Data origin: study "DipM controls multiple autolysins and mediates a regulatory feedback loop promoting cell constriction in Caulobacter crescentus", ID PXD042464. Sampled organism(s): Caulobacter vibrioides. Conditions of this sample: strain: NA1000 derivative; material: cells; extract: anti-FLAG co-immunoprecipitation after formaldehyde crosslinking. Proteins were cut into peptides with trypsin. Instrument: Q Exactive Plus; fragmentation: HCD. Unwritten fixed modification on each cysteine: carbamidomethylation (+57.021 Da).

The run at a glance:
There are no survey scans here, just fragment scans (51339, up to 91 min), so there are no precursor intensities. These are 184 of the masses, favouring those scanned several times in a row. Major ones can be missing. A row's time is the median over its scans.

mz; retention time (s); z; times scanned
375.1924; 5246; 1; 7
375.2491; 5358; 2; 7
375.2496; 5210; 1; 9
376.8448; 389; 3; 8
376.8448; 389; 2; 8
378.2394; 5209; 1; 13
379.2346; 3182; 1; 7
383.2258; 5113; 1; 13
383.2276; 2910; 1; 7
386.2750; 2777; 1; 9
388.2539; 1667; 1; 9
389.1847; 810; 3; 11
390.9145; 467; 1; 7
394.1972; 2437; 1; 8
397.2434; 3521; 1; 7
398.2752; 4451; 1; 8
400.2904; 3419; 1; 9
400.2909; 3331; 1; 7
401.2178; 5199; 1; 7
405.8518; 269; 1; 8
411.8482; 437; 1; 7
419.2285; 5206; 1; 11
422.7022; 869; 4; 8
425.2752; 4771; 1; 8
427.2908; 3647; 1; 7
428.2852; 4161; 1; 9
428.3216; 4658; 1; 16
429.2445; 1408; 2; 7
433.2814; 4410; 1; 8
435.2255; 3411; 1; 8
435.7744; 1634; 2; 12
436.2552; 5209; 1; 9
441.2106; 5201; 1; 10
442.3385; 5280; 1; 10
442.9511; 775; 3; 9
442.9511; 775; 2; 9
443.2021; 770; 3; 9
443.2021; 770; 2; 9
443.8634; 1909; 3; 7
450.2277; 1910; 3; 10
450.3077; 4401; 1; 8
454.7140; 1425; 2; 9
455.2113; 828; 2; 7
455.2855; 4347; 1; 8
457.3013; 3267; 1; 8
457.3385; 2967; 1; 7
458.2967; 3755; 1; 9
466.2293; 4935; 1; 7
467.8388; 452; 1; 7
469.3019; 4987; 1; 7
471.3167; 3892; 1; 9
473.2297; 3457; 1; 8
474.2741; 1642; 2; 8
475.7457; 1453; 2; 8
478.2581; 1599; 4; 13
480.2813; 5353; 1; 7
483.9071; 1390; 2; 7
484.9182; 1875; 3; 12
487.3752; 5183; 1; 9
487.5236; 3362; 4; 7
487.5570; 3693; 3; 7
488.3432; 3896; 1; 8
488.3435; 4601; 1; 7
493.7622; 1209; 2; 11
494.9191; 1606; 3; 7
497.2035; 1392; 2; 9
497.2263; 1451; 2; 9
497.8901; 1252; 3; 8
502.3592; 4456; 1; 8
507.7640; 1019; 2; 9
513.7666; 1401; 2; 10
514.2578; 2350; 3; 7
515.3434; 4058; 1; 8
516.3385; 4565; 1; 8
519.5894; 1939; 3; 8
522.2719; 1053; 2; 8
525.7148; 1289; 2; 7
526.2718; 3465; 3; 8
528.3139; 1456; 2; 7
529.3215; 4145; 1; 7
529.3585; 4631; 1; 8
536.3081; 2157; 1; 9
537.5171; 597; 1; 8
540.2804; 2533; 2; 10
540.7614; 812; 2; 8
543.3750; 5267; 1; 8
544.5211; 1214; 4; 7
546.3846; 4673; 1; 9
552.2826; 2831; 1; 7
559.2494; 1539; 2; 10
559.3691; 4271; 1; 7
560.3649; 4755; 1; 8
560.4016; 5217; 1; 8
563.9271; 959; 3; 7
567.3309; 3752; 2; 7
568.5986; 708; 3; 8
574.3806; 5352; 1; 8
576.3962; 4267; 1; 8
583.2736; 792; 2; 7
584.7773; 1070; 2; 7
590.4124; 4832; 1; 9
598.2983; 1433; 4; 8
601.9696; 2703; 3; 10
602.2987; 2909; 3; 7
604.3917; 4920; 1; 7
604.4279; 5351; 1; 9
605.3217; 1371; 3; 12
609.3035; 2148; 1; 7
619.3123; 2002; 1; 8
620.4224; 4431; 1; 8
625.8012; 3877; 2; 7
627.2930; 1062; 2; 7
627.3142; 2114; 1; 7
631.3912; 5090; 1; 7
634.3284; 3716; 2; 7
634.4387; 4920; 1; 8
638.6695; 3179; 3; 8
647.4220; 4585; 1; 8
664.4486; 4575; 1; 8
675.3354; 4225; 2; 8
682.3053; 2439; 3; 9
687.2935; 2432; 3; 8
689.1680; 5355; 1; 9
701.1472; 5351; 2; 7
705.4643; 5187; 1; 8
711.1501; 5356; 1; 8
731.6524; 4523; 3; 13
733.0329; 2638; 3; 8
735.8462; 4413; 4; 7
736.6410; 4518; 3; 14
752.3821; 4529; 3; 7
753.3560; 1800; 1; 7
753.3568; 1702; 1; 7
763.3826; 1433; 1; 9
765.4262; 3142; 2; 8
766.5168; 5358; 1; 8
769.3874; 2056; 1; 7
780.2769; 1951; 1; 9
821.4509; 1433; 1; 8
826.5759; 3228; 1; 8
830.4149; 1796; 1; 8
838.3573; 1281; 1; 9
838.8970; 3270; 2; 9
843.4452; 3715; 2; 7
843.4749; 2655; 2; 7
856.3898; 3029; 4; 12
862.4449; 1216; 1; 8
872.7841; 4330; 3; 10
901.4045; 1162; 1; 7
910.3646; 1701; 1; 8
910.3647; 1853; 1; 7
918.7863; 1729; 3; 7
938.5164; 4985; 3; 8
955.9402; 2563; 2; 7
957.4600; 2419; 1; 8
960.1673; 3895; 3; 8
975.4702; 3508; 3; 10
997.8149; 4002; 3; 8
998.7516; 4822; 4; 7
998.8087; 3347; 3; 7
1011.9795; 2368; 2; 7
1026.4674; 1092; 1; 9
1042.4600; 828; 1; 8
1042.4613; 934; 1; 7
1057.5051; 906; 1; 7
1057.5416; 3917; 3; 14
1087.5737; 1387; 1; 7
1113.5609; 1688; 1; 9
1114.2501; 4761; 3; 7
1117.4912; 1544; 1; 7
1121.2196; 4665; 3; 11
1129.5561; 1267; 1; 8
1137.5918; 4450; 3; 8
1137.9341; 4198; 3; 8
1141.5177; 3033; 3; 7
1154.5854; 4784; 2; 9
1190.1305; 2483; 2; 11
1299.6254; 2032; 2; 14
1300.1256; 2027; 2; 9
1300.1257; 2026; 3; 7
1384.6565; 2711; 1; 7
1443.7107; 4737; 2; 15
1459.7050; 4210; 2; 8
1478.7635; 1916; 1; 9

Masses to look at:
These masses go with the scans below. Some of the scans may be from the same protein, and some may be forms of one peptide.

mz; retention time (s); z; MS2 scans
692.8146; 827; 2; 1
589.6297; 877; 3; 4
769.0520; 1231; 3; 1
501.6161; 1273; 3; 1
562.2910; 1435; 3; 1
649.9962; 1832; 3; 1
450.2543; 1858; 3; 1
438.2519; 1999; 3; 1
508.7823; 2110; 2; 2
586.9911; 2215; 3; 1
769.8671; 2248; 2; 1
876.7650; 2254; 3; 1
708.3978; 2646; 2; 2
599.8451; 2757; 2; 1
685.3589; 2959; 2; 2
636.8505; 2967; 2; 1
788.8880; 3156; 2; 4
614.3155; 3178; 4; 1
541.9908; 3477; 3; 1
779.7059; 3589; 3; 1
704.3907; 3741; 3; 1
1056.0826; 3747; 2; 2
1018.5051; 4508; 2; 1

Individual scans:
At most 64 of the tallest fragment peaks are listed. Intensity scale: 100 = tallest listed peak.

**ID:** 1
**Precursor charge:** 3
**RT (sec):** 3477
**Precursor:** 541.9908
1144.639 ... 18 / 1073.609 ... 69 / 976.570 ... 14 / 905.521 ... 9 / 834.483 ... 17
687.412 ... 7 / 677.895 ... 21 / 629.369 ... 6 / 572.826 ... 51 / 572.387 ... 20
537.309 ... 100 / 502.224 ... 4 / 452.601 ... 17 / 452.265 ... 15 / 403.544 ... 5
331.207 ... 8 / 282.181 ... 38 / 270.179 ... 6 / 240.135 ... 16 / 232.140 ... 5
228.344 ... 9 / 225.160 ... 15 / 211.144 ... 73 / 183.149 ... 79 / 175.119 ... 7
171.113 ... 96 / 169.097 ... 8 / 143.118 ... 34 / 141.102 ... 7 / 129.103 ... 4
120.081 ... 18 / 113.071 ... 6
ID: VAVPLAPAAFDKLVGR (confidence 0.99)
Marked peaks: 120.081 [immonium F]; 141.102 [internal AP-CO]; 143.118 [a2]; 169.097 [internal AP]; 171.113 [b2]; 175.119 [y1]; 183.149 [internal PL-CO]; 211.144 [internal PL]; 232.140 [y2]; 240.135 [internal APA]; 270.179 [b3]; 282.181 [internal PLA]; 331.207 [y3]; 452.265 [y13+++]; 452.601 [y13+++ 13C]; 537.309 [y10++]; 572.387 [y5]; 572.826 [y11++]; 629.369 [y12++]; 677.895 [y13++]; 687.412 [y6]; 834.483 [y7]; 905.521 [y8]; 1073.609 [y10]; 1144.639 [y11]

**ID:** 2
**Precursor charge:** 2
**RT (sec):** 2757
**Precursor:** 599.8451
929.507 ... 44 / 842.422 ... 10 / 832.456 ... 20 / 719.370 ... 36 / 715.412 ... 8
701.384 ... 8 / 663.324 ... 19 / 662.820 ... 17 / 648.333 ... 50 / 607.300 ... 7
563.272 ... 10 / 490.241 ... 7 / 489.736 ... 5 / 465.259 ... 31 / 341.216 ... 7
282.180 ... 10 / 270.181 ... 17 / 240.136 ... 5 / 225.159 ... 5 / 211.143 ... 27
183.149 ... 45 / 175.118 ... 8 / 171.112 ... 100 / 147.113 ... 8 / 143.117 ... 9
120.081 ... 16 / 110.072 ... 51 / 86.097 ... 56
Compared with scan 1, the neutral mass is about 425.27 Da lighter. Shared peaks include that scan's b2 and b3. Moved by the same mass, divided by the ion's charge: scan 1's y5 to 147.113 (y1 here), y10 to 648.333 (y6 here), y11 to 719.370 (y7 here), y13++ to 465.259 (y9++ here).
ID: VAVPLAPAAFDK (confidence 0.99)
Marked peaks: 86.097 [immonium L/I]; 120.081 [immonium F]; 143.117 [a2]; 147.113 [y1]; 171.112 [b2]; 183.149 [internal PL-CO]; 211.143 [internal PL]; 240.136 [internal APA]; 270.181 [b3]; 282.180 [internal PLA]; 465.259 [y9++]; 648.333 [y6]; 719.370 [y7]; 832.456 [y8]; 929.507 [y9]

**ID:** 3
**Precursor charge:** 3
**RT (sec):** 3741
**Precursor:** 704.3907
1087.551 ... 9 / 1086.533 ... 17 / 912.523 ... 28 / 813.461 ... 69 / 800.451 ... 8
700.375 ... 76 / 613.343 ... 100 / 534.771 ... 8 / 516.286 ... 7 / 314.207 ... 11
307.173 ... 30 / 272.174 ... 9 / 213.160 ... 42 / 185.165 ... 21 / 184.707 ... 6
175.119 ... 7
ID: VLTPLGMSDTAIVLSPAQAAR (confidence 0.90)
Marked peaks: 175.119 [y1]; 185.165 [a2]; 213.160 [b2]; 307.173 [y6++]; 314.207 [b3]; 516.286 [y5]; 613.343 [y6]; 700.375 [y7]; 813.461 [y8]; 912.523 [y9]; 1086.533 [b11]

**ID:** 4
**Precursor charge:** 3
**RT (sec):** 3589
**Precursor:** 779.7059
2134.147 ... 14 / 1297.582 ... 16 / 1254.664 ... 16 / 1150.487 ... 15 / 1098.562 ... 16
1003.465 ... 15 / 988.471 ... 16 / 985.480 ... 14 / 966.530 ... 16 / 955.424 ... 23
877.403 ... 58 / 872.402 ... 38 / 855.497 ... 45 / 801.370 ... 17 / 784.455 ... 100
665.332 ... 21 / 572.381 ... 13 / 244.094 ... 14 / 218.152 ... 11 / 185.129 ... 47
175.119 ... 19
ID: AIFPNGGFVHFASDPDFVEDR (confidence 0.90)
Marked peaks: 175.119 [y1]; 185.129 [b2]; 665.332 [y5]; 877.403 [y7]; 1003.465 [y18++]; 1150.487 [y10]; 1297.582 [y11]
Likely interfering peptide: VSADEDAIALVGVDQAPDAGLLAK/3 at m/z 780.08, with 218.152 [y2]; 572.381 [y6]; 784.455 [y8]; 855.497 [y9]; 872.402 [b9]; 985.480 [b10]; 1254.664 [y13]

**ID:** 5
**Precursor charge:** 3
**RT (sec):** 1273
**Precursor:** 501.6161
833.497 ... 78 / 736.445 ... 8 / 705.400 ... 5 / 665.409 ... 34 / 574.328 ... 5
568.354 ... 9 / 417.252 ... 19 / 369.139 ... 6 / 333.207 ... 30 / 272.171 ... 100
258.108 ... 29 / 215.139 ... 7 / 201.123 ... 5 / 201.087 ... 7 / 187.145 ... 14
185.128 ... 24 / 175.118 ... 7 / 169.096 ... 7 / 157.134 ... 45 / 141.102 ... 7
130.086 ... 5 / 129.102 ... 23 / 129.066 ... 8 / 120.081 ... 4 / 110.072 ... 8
ID: LAEGAEVPAPPRPAK (confidence 0.90)
Marked peaks: 129.066 [internal GA]; 129.102 [y1-H2O]; 130.086 [y1-NH3]; 141.102 [internal PA-CO]; 157.134 [a2]; 169.096 [internal PA]; 185.128 [b2]; 201.087 [internal AE]; 201.123 [y2-NH3]; 258.108 [internal AEG]; 333.207 [y6++]; 417.252 [y8++]; 568.354 [y5]; 665.409 [y6]; 736.445 [y7]; 833.497 [y8]

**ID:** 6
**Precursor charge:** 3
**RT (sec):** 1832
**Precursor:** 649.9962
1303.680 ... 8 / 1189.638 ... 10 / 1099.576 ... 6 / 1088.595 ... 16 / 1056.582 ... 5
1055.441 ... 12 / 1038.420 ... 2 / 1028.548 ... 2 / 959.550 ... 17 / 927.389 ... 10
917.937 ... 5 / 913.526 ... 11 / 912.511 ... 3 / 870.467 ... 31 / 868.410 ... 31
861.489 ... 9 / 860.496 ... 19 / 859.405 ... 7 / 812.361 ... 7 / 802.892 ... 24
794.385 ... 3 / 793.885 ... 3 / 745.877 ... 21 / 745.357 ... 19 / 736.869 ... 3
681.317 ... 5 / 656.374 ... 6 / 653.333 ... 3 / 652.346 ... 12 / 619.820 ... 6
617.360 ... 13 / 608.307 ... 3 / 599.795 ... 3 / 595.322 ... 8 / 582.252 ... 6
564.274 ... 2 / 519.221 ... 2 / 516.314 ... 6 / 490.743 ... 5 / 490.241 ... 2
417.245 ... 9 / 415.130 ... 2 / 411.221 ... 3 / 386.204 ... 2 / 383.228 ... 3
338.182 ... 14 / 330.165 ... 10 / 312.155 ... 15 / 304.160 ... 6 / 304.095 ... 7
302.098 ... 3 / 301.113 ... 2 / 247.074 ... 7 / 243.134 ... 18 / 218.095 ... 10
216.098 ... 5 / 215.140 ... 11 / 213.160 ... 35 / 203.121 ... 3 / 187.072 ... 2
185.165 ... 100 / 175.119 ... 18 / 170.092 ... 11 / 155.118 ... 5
ID: LVMDGENTEVDKTVIER (confidence 0.99)
Marked peaks: 175.119 [y1]; 185.165 [a2]; 187.072 [internal GE]; 213.160 [b2]; 215.140 [internal IE-CO]; 216.098 [internal NT]; 243.134 [internal IE]; 247.074 [internal MD]; 301.113 [internal GEN]; 302.098 [internal DGE]; 304.095 [internal MDG]; 304.160 [y2]; 312.155 [internal TEV-H2O]; 330.165 [internal TEV]; 417.245 [y3]; 516.314 [y4]; 595.322 [y10++]; 617.360 [y5]; 652.346 [y11++]; 736.869 [y13-NH3++]; 793.885 [y14-H2O++]; 794.385 [y14-NH3++]; 802.892 [y14++]; 859.405 [y15-H2O++]; 868.410 [y15++]; 917.937 [y16++]; 959.550 [y8]; 1088.595 [y9]; 1189.638 [y10]; 1303.680 [y11]

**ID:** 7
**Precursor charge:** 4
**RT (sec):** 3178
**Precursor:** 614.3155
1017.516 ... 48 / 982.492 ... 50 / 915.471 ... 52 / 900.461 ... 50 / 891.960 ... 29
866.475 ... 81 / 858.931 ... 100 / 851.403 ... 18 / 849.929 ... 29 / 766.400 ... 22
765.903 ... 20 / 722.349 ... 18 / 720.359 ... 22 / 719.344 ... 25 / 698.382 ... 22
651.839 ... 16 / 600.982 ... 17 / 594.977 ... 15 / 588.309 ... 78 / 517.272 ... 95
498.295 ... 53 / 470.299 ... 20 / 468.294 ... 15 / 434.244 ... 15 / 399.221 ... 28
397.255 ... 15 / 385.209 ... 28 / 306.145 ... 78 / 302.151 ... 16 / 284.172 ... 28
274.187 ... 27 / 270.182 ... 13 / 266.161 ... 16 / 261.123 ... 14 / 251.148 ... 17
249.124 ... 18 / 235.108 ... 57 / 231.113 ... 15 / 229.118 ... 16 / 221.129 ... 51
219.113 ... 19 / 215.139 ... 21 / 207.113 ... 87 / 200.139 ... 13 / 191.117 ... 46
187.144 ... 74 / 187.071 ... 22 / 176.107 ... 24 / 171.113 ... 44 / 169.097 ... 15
ID: AAYAFTLGEVEGHLEPATEALHK (confidence 0.99)
Marked peaks: 266.161 [y2-H2O]; 284.172 [y2]; 306.145 [b3]; 385.209 [y7++]; 397.255 [y3]; 399.221 [internal LGEV]; 468.294 [y4]; 651.839 [y12++]; 698.382 [y6]; 720.359 [b7-H2O]; 765.903 [y14++]; 766.400 [y14++ 13C]; 849.929 [y16-H2O++]; 858.931 [y16++]; 866.475 [y8]; 915.471 [y17++]

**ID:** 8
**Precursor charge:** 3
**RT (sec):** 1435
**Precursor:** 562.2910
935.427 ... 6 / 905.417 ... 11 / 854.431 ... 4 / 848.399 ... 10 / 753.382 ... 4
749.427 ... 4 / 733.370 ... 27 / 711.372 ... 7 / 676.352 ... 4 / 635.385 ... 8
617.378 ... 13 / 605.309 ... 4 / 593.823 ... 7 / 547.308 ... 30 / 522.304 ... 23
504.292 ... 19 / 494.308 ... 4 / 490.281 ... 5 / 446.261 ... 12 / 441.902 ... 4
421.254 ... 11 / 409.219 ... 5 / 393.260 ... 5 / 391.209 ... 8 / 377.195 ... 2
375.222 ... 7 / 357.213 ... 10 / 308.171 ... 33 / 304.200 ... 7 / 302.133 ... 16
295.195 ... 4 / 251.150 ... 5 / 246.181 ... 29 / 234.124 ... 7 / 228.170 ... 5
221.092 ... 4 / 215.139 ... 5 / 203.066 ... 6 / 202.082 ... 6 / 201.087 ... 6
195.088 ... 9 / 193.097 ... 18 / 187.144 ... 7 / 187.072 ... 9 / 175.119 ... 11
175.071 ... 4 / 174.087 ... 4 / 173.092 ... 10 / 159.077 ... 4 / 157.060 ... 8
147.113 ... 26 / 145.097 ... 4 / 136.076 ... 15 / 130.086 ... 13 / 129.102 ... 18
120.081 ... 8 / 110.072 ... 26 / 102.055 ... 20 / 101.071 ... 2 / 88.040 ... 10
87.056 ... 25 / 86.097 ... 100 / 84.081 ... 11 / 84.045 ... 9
ID: unidentified
Some peaks fit a peptide that may have been co-isolated: IGHLTINSDGETAEVK/3 at m/z 561.96, with 147.113 [y1]; 246.181 [y2]; 308.171 [b3]; 375.222 [y3]; 421.254 [b4]; 446.261 [y4]; 522.304 [b5]; 547.308 [y5]; 635.385 [b6]; 676.352 [y6]; 733.370 [y7]; 749.427 [b7]; 848.399 [y8]; 935.427 [y9]

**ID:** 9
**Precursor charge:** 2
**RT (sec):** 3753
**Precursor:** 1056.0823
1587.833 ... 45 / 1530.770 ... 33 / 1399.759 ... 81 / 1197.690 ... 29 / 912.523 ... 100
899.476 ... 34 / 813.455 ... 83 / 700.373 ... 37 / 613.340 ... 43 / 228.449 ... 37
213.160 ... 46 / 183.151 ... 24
Same neutral mass as scan 3, in a different charge state and at about the same time. Shared peaks include scan 3's b2, y6, y7, y8 and y9.
ID: VLTPLGMSDTAIVLSPAQAAR (confidence 0.99)
Marked peaks: 213.160 [b2]; 613.340 [y6]; 700.373 [y7]; 813.455 [y8]; 899.476 [y18++]; 912.523 [y9]; 1197.690 [y12]; 1399.759 [y14]

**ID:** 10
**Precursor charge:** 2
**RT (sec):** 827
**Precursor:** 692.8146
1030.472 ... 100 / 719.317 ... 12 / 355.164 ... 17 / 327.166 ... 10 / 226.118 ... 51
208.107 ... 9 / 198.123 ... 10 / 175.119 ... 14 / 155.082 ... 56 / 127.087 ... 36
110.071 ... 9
ID: GPAEPVDDEAGEAK (confidence 0.90)
Marked peaks: 127.087 [a2]; 155.082 [b2]; 198.123 [a3]; 208.107 [b3-H2O]; 226.118 [b3]; 327.166 [a4]; 355.164 [b4]; 719.317 [y7]; 1030.472 [y10]

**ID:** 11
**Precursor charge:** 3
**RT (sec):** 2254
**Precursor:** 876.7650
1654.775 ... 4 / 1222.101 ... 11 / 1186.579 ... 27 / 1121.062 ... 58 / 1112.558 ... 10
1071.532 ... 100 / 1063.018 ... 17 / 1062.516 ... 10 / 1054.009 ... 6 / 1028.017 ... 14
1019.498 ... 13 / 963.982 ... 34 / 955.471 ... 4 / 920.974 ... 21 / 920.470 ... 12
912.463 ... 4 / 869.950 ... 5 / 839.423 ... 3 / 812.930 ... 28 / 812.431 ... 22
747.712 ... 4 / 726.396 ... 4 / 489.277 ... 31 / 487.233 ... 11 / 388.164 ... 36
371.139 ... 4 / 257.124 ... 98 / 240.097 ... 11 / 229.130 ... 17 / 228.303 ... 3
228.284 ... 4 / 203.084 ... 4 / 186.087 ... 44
ID: NAAMVSQSTDATHALRVEAADLSNR (confidence 0.99)
Marked peaks: 186.087 [b2]; 203.084 [internal AM]; 229.130 [a3]; 240.097 [b3-NH3]; 257.124 [b3]; 371.139 [b4-NH3]; 388.164 [b4]; 487.233 [b5]; 489.277 [y4]; 726.396 [y13++]; 812.431 [y15++]; 812.930 [y15++ 13C]; 869.950 [y16++]; 920.470 [y17++]; 920.974 [y17++ 13C]; 955.471 [y18-NH3++]; 963.982 [y18++]; 1019.498 [y19-NH3++]; 1028.017 [y19++]; 1062.516 [y20-H2O++]; 1063.018 [y20-NH3++]; 1071.532 [y20++]; 1112.558 [y21-NH3++]; 1121.062 [y21++]; 1186.579 [y22++]; 1222.101 [y23++]

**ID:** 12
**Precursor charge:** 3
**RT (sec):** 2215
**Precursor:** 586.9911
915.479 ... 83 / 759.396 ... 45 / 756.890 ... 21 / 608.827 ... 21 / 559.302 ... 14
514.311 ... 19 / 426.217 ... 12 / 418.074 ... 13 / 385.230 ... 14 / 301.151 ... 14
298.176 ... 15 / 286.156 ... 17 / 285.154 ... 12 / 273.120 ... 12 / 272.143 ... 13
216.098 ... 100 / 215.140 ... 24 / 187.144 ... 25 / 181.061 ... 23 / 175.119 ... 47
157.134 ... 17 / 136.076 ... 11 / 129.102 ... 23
ID: SQLTLTTVGVMNPNKR (confidence 0.90)
Marked peaks: 175.119 [y1]; 187.144 [internal LT-CO]; 215.140 [internal LT]; 216.098 [b2]; 514.311 [y4]; 608.827 [y11++]; 759.396 [y6]; 915.479 [y8]

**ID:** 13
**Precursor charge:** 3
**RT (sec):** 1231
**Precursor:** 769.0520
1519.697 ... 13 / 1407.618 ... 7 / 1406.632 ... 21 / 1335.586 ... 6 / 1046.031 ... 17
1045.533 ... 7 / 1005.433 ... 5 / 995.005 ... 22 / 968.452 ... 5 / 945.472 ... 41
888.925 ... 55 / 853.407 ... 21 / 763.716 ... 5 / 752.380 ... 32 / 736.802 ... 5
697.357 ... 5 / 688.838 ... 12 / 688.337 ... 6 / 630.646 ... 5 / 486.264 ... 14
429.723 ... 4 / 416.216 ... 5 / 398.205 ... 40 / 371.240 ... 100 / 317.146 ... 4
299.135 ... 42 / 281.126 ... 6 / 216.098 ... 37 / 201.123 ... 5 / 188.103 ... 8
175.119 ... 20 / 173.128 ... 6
ID: NTTVIASDKPAAYDRTDDPVR (confidence 0.99)
Marked peaks: 173.128 [internal TV-CO]; 175.119 [y1]; 188.103 [a2]; 201.123 [internal TV]; 216.098 [b2]; 299.135 [b3-H2O]; 317.146 [b3]; 371.240 [y3]; 398.205 [b4-H2O]; 416.216 [b4]; 429.723 [y7++]; 486.264 [y4]; 688.337 [y12++]; 697.357 [y19+++]; 752.380 [y13++]; 853.407 [y15++]; 888.925 [y16++]; 945.472 [y17++]; 995.005 [y18++]; 1045.533 [y19++]

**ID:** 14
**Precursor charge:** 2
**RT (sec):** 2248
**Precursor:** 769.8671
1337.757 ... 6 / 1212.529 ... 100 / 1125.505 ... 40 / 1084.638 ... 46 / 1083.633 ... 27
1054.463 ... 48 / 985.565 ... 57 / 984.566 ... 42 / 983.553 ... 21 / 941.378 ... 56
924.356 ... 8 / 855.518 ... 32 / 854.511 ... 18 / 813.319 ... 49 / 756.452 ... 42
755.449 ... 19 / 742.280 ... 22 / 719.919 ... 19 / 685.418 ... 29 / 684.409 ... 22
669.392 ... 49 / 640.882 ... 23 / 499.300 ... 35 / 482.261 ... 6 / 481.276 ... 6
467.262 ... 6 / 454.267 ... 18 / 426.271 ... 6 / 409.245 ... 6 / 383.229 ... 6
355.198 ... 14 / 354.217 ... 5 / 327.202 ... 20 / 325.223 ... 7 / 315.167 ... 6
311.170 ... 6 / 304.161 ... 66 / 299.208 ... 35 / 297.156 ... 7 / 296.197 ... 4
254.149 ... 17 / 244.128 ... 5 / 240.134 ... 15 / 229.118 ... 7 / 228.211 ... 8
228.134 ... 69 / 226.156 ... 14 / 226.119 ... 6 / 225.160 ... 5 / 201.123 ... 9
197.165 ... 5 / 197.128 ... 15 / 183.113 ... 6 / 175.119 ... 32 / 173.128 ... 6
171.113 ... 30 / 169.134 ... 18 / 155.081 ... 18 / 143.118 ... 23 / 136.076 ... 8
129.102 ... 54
ID: GLGVSALQACYDER (confidence 0.99)
Marked peaks: 136.076 [immonium Y]; 143.118 [a2]; 171.113 [b2]; 175.119 [y1]; 226.119 [internal GVS-H2O]; 228.134 [b3]; 244.128 [internal GVS]; 299.208 [a4]; 304.161 [y2]; 315.167 [internal GVSA]; 327.202 [b4]; 467.262 [b6-H2O]; 742.280 [y5]; 813.319 [y6]; 924.356 [y7-NH3]; 941.378 [y7]; 1054.463 [y8]; 1125.505 [y9]; 1212.529 [y10]

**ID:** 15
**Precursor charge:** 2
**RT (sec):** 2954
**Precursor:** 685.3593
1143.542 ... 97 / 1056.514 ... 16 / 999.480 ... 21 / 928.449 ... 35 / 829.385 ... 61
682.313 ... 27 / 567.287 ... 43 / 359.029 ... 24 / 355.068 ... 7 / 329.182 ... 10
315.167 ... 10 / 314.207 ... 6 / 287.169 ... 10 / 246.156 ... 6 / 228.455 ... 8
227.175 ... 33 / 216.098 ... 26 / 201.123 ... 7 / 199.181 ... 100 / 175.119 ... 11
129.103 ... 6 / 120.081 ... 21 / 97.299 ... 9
ID: LLSGAVFDSSFAR (confidence 0.99)
Marked peaks: 120.081 [immonium F]; 175.119 [y1]; 199.181 [a2]; 201.123 [internal LS]; 216.098 [internal SGA]; 227.175 [b2]; 246.156 [y2]; 314.207 [b3]; 315.167 [internal SGAV]; 329.182 [internal LSGA]; 567.287 [y5]; 682.313 [y6]; 829.385 [y7]; 928.449 [y8]; 999.480 [y9]; 1056.514 [y10]; 1143.542 [y11]

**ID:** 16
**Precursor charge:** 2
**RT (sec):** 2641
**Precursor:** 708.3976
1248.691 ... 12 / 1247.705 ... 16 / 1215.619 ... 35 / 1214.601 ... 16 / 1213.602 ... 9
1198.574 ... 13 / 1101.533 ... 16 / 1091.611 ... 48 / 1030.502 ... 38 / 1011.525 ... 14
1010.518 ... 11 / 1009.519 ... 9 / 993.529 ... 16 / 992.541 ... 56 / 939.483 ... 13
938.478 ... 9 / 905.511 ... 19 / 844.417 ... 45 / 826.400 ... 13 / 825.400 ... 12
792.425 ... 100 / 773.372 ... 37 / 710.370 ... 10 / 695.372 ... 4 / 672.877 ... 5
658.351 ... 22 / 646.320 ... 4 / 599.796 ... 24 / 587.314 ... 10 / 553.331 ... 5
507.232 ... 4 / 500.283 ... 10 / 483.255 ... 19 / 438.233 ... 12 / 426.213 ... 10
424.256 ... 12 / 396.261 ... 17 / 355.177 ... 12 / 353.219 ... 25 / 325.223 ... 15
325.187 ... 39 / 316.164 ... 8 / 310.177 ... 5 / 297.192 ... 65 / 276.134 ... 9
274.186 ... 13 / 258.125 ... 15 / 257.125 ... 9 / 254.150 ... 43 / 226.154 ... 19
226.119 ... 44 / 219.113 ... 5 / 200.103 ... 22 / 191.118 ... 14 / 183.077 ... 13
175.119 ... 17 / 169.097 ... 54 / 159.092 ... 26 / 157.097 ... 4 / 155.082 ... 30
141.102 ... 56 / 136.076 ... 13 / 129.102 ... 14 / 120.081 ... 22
ID: APGVVSLPSGLQYK (confidence 0.99)
Marked peaks: 129.102 [y1-H2O]; 136.076 [immonium Y]; 141.102 [a2]; 169.097 [b2]; 226.119 [b3]; 254.150 [internal PGV]; 297.192 [a4]; 310.177 [y2]; 325.187 [b4]; 353.219 [internal PGVV]; 396.261 [a5]; 424.256 [b5]; 438.233 [y3]; 483.255 [internal PSGLQ]; 553.331 [internal PGVVSL]; 646.320 [internal PSGLQY]; 672.877 [y13++]; 695.372 [y6]; 792.425 [y7]; 905.511 [y8]; 992.541 [y9]; 1091.611 [y10]; 1247.705 [y12]
Likely interfering peptide: AFPAWADASPEVR/2 at m/z 708.85, with 175.119 [y1]; 219.113 [b2]; 274.186 [y2]; 316.164 [b3]; 500.283 [y4]; 587.314 [y5]; 658.351 [y6]; 844.417 [y8]; 1030.502 [y9]; 1101.533 [y10]

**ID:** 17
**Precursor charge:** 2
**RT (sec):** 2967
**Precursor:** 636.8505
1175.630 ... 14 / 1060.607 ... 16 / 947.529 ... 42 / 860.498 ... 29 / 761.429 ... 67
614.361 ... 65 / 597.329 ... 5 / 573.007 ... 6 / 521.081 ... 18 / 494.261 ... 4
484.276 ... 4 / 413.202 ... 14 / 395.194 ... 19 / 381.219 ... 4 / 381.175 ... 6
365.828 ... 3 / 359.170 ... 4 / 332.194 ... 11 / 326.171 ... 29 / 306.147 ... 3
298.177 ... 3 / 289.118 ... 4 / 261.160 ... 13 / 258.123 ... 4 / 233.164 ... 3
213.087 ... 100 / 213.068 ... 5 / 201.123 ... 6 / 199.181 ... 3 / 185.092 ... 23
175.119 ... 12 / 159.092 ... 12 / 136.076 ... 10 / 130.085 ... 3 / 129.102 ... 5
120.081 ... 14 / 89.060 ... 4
ID: PDLSVFPITQR (confidence 0.99)
Marked peaks: 120.081 [immonium F]; 175.119 [y1]; 185.092 [a2]; 201.123 [internal LS]; 213.087 [b2]; 298.177 [a3]; 326.171 [b3]; 381.219 [y6++]; 395.194 [b4-H2O]; 413.202 [b4]; 494.261 [b5-H2O]; 597.329 [y5-NH3]; 614.361 [y5]; 761.429 [y6]; 860.498 [y7]; 947.529 [y8]; 1060.607 [y9]; 1175.630 [y10]

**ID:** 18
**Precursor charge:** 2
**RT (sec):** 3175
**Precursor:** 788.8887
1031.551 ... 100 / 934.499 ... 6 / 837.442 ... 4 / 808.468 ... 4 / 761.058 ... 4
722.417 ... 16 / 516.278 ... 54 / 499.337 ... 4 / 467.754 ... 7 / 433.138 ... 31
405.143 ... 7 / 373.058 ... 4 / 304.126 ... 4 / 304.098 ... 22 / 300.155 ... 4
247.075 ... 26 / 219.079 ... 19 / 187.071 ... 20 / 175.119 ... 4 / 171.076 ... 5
ID: DMGEIPPDSTLVFR (confidence 0.99)
Marked peaks: 175.119 [y1]; 187.071 [internal GE]; 219.079 [a2]; 247.075 [b2]; 300.155 [internal GEI]; 304.098 [b3]; 405.143 [a4]; 433.138 [b4]; 467.754 [y8++]; 516.278 [y9++]; 722.417 [y6]; 837.442 [y7]; 934.499 [y8]; 1031.551 [y9]

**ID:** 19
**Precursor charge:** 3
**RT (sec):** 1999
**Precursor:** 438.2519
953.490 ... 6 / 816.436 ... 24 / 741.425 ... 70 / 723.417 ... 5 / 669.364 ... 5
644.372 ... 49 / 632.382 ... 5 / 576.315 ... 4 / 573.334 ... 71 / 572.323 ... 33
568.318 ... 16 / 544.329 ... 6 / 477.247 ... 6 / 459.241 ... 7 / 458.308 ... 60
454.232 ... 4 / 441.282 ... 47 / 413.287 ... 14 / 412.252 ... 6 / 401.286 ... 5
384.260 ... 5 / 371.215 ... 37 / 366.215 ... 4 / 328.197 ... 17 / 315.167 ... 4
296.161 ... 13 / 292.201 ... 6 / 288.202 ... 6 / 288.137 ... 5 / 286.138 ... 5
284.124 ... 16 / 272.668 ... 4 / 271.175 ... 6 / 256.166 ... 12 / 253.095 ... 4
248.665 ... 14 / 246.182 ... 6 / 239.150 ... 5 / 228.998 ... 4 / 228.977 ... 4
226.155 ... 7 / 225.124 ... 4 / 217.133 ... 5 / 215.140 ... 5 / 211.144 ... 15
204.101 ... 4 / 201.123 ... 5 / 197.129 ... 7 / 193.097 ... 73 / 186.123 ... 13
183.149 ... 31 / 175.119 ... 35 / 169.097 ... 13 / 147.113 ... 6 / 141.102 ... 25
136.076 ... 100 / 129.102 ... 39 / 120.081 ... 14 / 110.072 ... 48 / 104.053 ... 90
ID: GKAAIMPADGLIR (confidence 0.99)
Marked peaks: 104.053 [immonium M]; 120.081 [b3-H2O++]; 169.097 [b2-NH3]; 175.119 [y1]; 186.123 [b2]; 239.150 [b3-H2O]; 256.166 [internal AAI]; 271.175 [y2-NH3]; 284.124 [internal PAD]; 286.138 [internal DGL]; 288.202 [y2]; 328.197 [b4]; 371.215 [y7++]; 384.260 [y3-NH3]; 401.286 [y3]; 413.287 [a5]; 441.282 [b5]; 454.232 [internal PADGL]; 458.308 [y4]; 544.329 [a6]; 572.323 [b6]; 573.334 [y5]; 644.372 [y6]; 723.417 [y7-H2O]; 741.425 [y7]

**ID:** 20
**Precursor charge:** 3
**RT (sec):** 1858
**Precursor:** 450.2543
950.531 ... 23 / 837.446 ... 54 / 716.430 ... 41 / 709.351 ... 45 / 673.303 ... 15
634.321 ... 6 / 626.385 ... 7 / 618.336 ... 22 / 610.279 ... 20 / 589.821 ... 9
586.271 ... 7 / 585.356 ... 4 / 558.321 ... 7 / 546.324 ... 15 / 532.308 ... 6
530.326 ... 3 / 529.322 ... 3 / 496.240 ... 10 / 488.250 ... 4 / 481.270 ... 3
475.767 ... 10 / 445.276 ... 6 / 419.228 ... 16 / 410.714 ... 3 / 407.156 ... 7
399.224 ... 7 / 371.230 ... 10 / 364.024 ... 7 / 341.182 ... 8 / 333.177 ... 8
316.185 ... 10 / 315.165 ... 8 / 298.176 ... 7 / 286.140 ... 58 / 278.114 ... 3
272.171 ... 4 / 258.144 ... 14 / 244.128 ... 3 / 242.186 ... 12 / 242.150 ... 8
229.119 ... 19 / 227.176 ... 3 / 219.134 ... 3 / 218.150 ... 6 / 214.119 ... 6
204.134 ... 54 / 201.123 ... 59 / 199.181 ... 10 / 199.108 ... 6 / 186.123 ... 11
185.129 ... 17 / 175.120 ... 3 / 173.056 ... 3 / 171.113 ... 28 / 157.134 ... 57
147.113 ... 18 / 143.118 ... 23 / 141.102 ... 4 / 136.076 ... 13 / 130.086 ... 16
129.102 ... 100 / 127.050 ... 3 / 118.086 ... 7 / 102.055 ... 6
ID: LGDIIKVNYEGK (confidence 0.99)
Marked peaks: 102.055 [immonium E]; 129.102 [y1-H2O]; 130.086 [y1-NH3]; 136.076 [immonium Y]; 143.118 [a2]; 147.113 [y1]; 171.113 [b2]; 173.056 [internal GD]; 186.123 [y2-H2O]; 199.181 [internal II-CO]; 201.123 [internal DI-CO]; 204.134 [y2]; 214.119 [internal VN]; 227.176 [internal II]; 229.119 [internal DI]; 242.186 [internal IK]; 258.144 [a3]; 278.114 [internal NY]; 286.140 [b3]; 315.165 [y3-H2O]; 333.177 [y3]; 371.230 [a4]; 399.224 [b4]; 407.156 [internal NYE]; 410.714 [y7-NH3++]; 419.228 [y7++]; 475.767 [y8++]; 496.240 [y4]; 532.308 [y9++]; 589.821 [y10++]; 610.279 [y5]; 618.336 [y11++]; 709.351 [y6]; 837.446 [y7]; 950.531 [y8]
Likely interfering peptide: ALGLTGGLAK/2 at m/z 450.78, with 185.129 [b2]; 218.150 [y2]; 242.150 [b3]; 445.276 [y5]; 546.324 [y6]; 716.430 [y8]

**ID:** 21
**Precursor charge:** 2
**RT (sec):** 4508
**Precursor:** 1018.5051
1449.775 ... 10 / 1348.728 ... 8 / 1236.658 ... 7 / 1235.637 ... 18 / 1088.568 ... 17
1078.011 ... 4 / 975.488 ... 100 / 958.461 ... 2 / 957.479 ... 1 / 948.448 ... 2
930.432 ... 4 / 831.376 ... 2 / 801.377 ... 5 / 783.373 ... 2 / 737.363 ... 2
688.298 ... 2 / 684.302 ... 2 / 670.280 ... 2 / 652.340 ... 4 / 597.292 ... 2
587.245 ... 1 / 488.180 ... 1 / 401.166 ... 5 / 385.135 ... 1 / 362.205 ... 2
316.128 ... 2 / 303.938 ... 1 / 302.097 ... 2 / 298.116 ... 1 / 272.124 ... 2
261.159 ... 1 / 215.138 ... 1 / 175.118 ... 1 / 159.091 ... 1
ID: VGDEWTLFIPPELGYGSR (confidence 0.90)
Marked peaks: 159.091 [immonium W]; 175.118 [y1]; 215.138 [internal TL]; 261.159 [internal LF]; 272.124 [b3]; 298.116 [internal EW-H2O]; 302.097 [internal GDE]; 316.128 [internal EW]; 362.205 [internal TLF]; 401.166 [b4]; 488.180 [internal GDEW]; 587.245 [b5]; 652.340 [y6]; 670.280 [b6-H2O]; 688.298 [b6]; 783.373 [b7-H2O]; 801.377 [b7]; 930.432 [b8-H2O]; 948.448 [b8]; 957.479 [y9-H2O]; 958.461 [y9-NH3]; 975.488 [y9]; 1088.568 [y10]; 1235.637 [y11]; 1348.728 [y12]; 1449.775 [y13]

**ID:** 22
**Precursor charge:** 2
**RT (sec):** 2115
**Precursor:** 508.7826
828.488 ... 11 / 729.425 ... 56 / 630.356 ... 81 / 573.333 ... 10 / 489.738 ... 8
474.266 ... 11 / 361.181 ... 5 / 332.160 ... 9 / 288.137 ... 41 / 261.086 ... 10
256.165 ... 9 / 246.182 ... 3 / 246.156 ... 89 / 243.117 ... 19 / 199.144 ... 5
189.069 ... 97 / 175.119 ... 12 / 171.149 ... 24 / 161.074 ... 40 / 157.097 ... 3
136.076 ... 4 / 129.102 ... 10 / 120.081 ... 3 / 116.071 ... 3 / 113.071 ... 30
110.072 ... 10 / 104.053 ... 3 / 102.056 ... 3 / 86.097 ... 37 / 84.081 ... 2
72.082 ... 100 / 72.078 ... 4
ID: GMVVGVIDAR (confidence 0.99)
Marked peaks: 72.082 [immonium V]; 86.097 [immonium L/I]; 104.053 [immonium M]; 129.102 [internal VG-CO]; 157.097 [internal VG]; 161.074 [a2]; 171.149 [internal VV-CO]; 175.119 [y1]; 189.069 [b2]; 199.144 [internal VV]; 246.156 [y2]; 256.165 [internal VVG]; 288.137 [b3]; 361.181 [y3]; 474.266 [y4]; 573.333 [y5]; 630.356 [y6]; 729.425 [y7]; 828.488 [y8]

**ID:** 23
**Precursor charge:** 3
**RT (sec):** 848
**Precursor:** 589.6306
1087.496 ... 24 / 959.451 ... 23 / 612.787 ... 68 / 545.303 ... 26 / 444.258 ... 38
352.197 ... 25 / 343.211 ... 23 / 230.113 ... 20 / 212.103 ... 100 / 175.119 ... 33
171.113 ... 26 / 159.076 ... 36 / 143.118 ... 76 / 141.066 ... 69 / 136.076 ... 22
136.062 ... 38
ID: GTAVTLHQN(deam)GQNTTAPR (confidence 0.85) or GTAVTLHQNGQN(deam)TTAPR (confidence 0.10)
The doubt is over which residue is modified.
Marked peaks under the best match: 141.066 [b2-H2O]; 143.118 [internal AV-CO]; 159.076 [b2]; 171.113 [internal AV]; 175.119 [y1]; 212.103 [b3-H2O]; 230.113 [b3]; 343.211 [y3]; 352.197 [internal TLH]; 444.258 [y4]; 545.303 [y5]; 612.787 [y11++]; 959.451 [y9]

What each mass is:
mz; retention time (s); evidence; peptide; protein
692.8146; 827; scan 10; GPAEPVDDEAGEAK; rpoD
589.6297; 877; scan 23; GTAVTLHQN(deam)GQNTTAPR (site uncertain); Beta-lactamase family protein (A0A0H3CDJ1)
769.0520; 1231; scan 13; NTTVIASDKPAAYDRTDDPVR; rpoD
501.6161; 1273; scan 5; LAEGAEVPAPPRPAK; Beta-lactamase family protein (A0A0H3CDJ1)
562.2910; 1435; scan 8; unassigned; -
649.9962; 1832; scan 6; LVMDGENTEVDKTVIER; cheAI
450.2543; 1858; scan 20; LGDIIKVNYEGK; Peptidyl-prolyl cis-trans isomerase (A0A0H3CBQ0)
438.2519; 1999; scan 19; GKAAIMPADGLIR; Peptidyl-prolyl cis-trans isomerase (A0A0H3CBQ0)
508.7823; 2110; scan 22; GMVVGVIDAR; Beta-lactamase family protein (A0A0H3CDJ1)
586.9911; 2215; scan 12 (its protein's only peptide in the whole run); SQLTLTTVGVMNPNKR; GT1 family glyscosyl transferase (A0A0H3C5D1) (rests on one peptide)
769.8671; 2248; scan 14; GLGVSALQACYDER; Phosphoserine phosphatase (A0A0H3C974)
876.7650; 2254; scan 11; NAAMVSQSTDATHALRVEAADLSNR; Methyl-accepting chemotaxis protein (A0A0H3CAJ9)
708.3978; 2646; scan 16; APGVVSLPSGLQYK; Peptidyl-prolyl cis-trans isomerase (A0A0H3CBQ0)
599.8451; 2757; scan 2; VAVPLAPAAFDK; Beta-lactamase family protein (A0A0H3CDJ1)
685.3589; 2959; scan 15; LLSGAVFDSSFAR; Peptidyl-prolyl cis-trans isomerase (A0A0H3CBQ0)
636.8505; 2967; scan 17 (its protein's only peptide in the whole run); PDLSVFPITQR; Glutathione S-transferase (A0A0H3C976) (rests on one peptide)
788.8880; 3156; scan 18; DMGEIPPDSTLVFR; Peptidyl-prolyl cis-trans isomerase (A0A0H3CBQ0)
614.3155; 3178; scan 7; AAYAFTLGEVEGHLEPATEALHK; Glutathionylspermidine synthase family (A0A0H3CAN6)
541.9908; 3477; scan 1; VAVPLAPAAFDKLVGR; Beta-lactamase family protein (A0A0H3CDJ1)
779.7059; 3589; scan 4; AIFPNGGFVHFASDPDFVEDR; Glutathionylspermidine synthase family (A0A0H3CAN6)
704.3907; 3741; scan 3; VLTPLGMSDTAIVLSPAQAAR; Beta-lactamase family protein (A0A0H3CDJ1)
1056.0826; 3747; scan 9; VLTPLGMSDTAIVLSPAQAAR; Beta-lactamase family protein (A0A0H3CDJ1)
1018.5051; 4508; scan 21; VGDEWTLFIPPELGYGSR; Peptidyl-prolyl cis-trans isomerase (A0A0H3CBQ0)

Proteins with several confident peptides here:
- Scans 1, 2, 3, 5, 9, 22 and 23: 6 peptides of Beta-lactamase family protein (CCNA_03603, A0A0H3CDJ1). These scans cover residues 61-70, 223-243, 382-397 and 454-485 of its 575 residues.
- Scans 4 and 7: 2 peptides of Glutathionylspermidine synthase family (CCNA_02446, A0A0H3CAN6). These scans cover residues 36-58 and 165-185 of its 387 residues.
- Scans 10 and 13: 2 peptides of RNA polymerase sigma factor RpoD (rpoD, P52324). These scans cover residues 96-116 and 202-215 of its 652 residues.
- Scans 15, 16, 18, 19, 20 and 21: 6 peptides of Peptidyl-prolyl cis-trans isomerase (CCNA_02889, A0A0H3CBQ0). These scans cover residues 52-65, 79-116 and 127-158 of its 168 residues.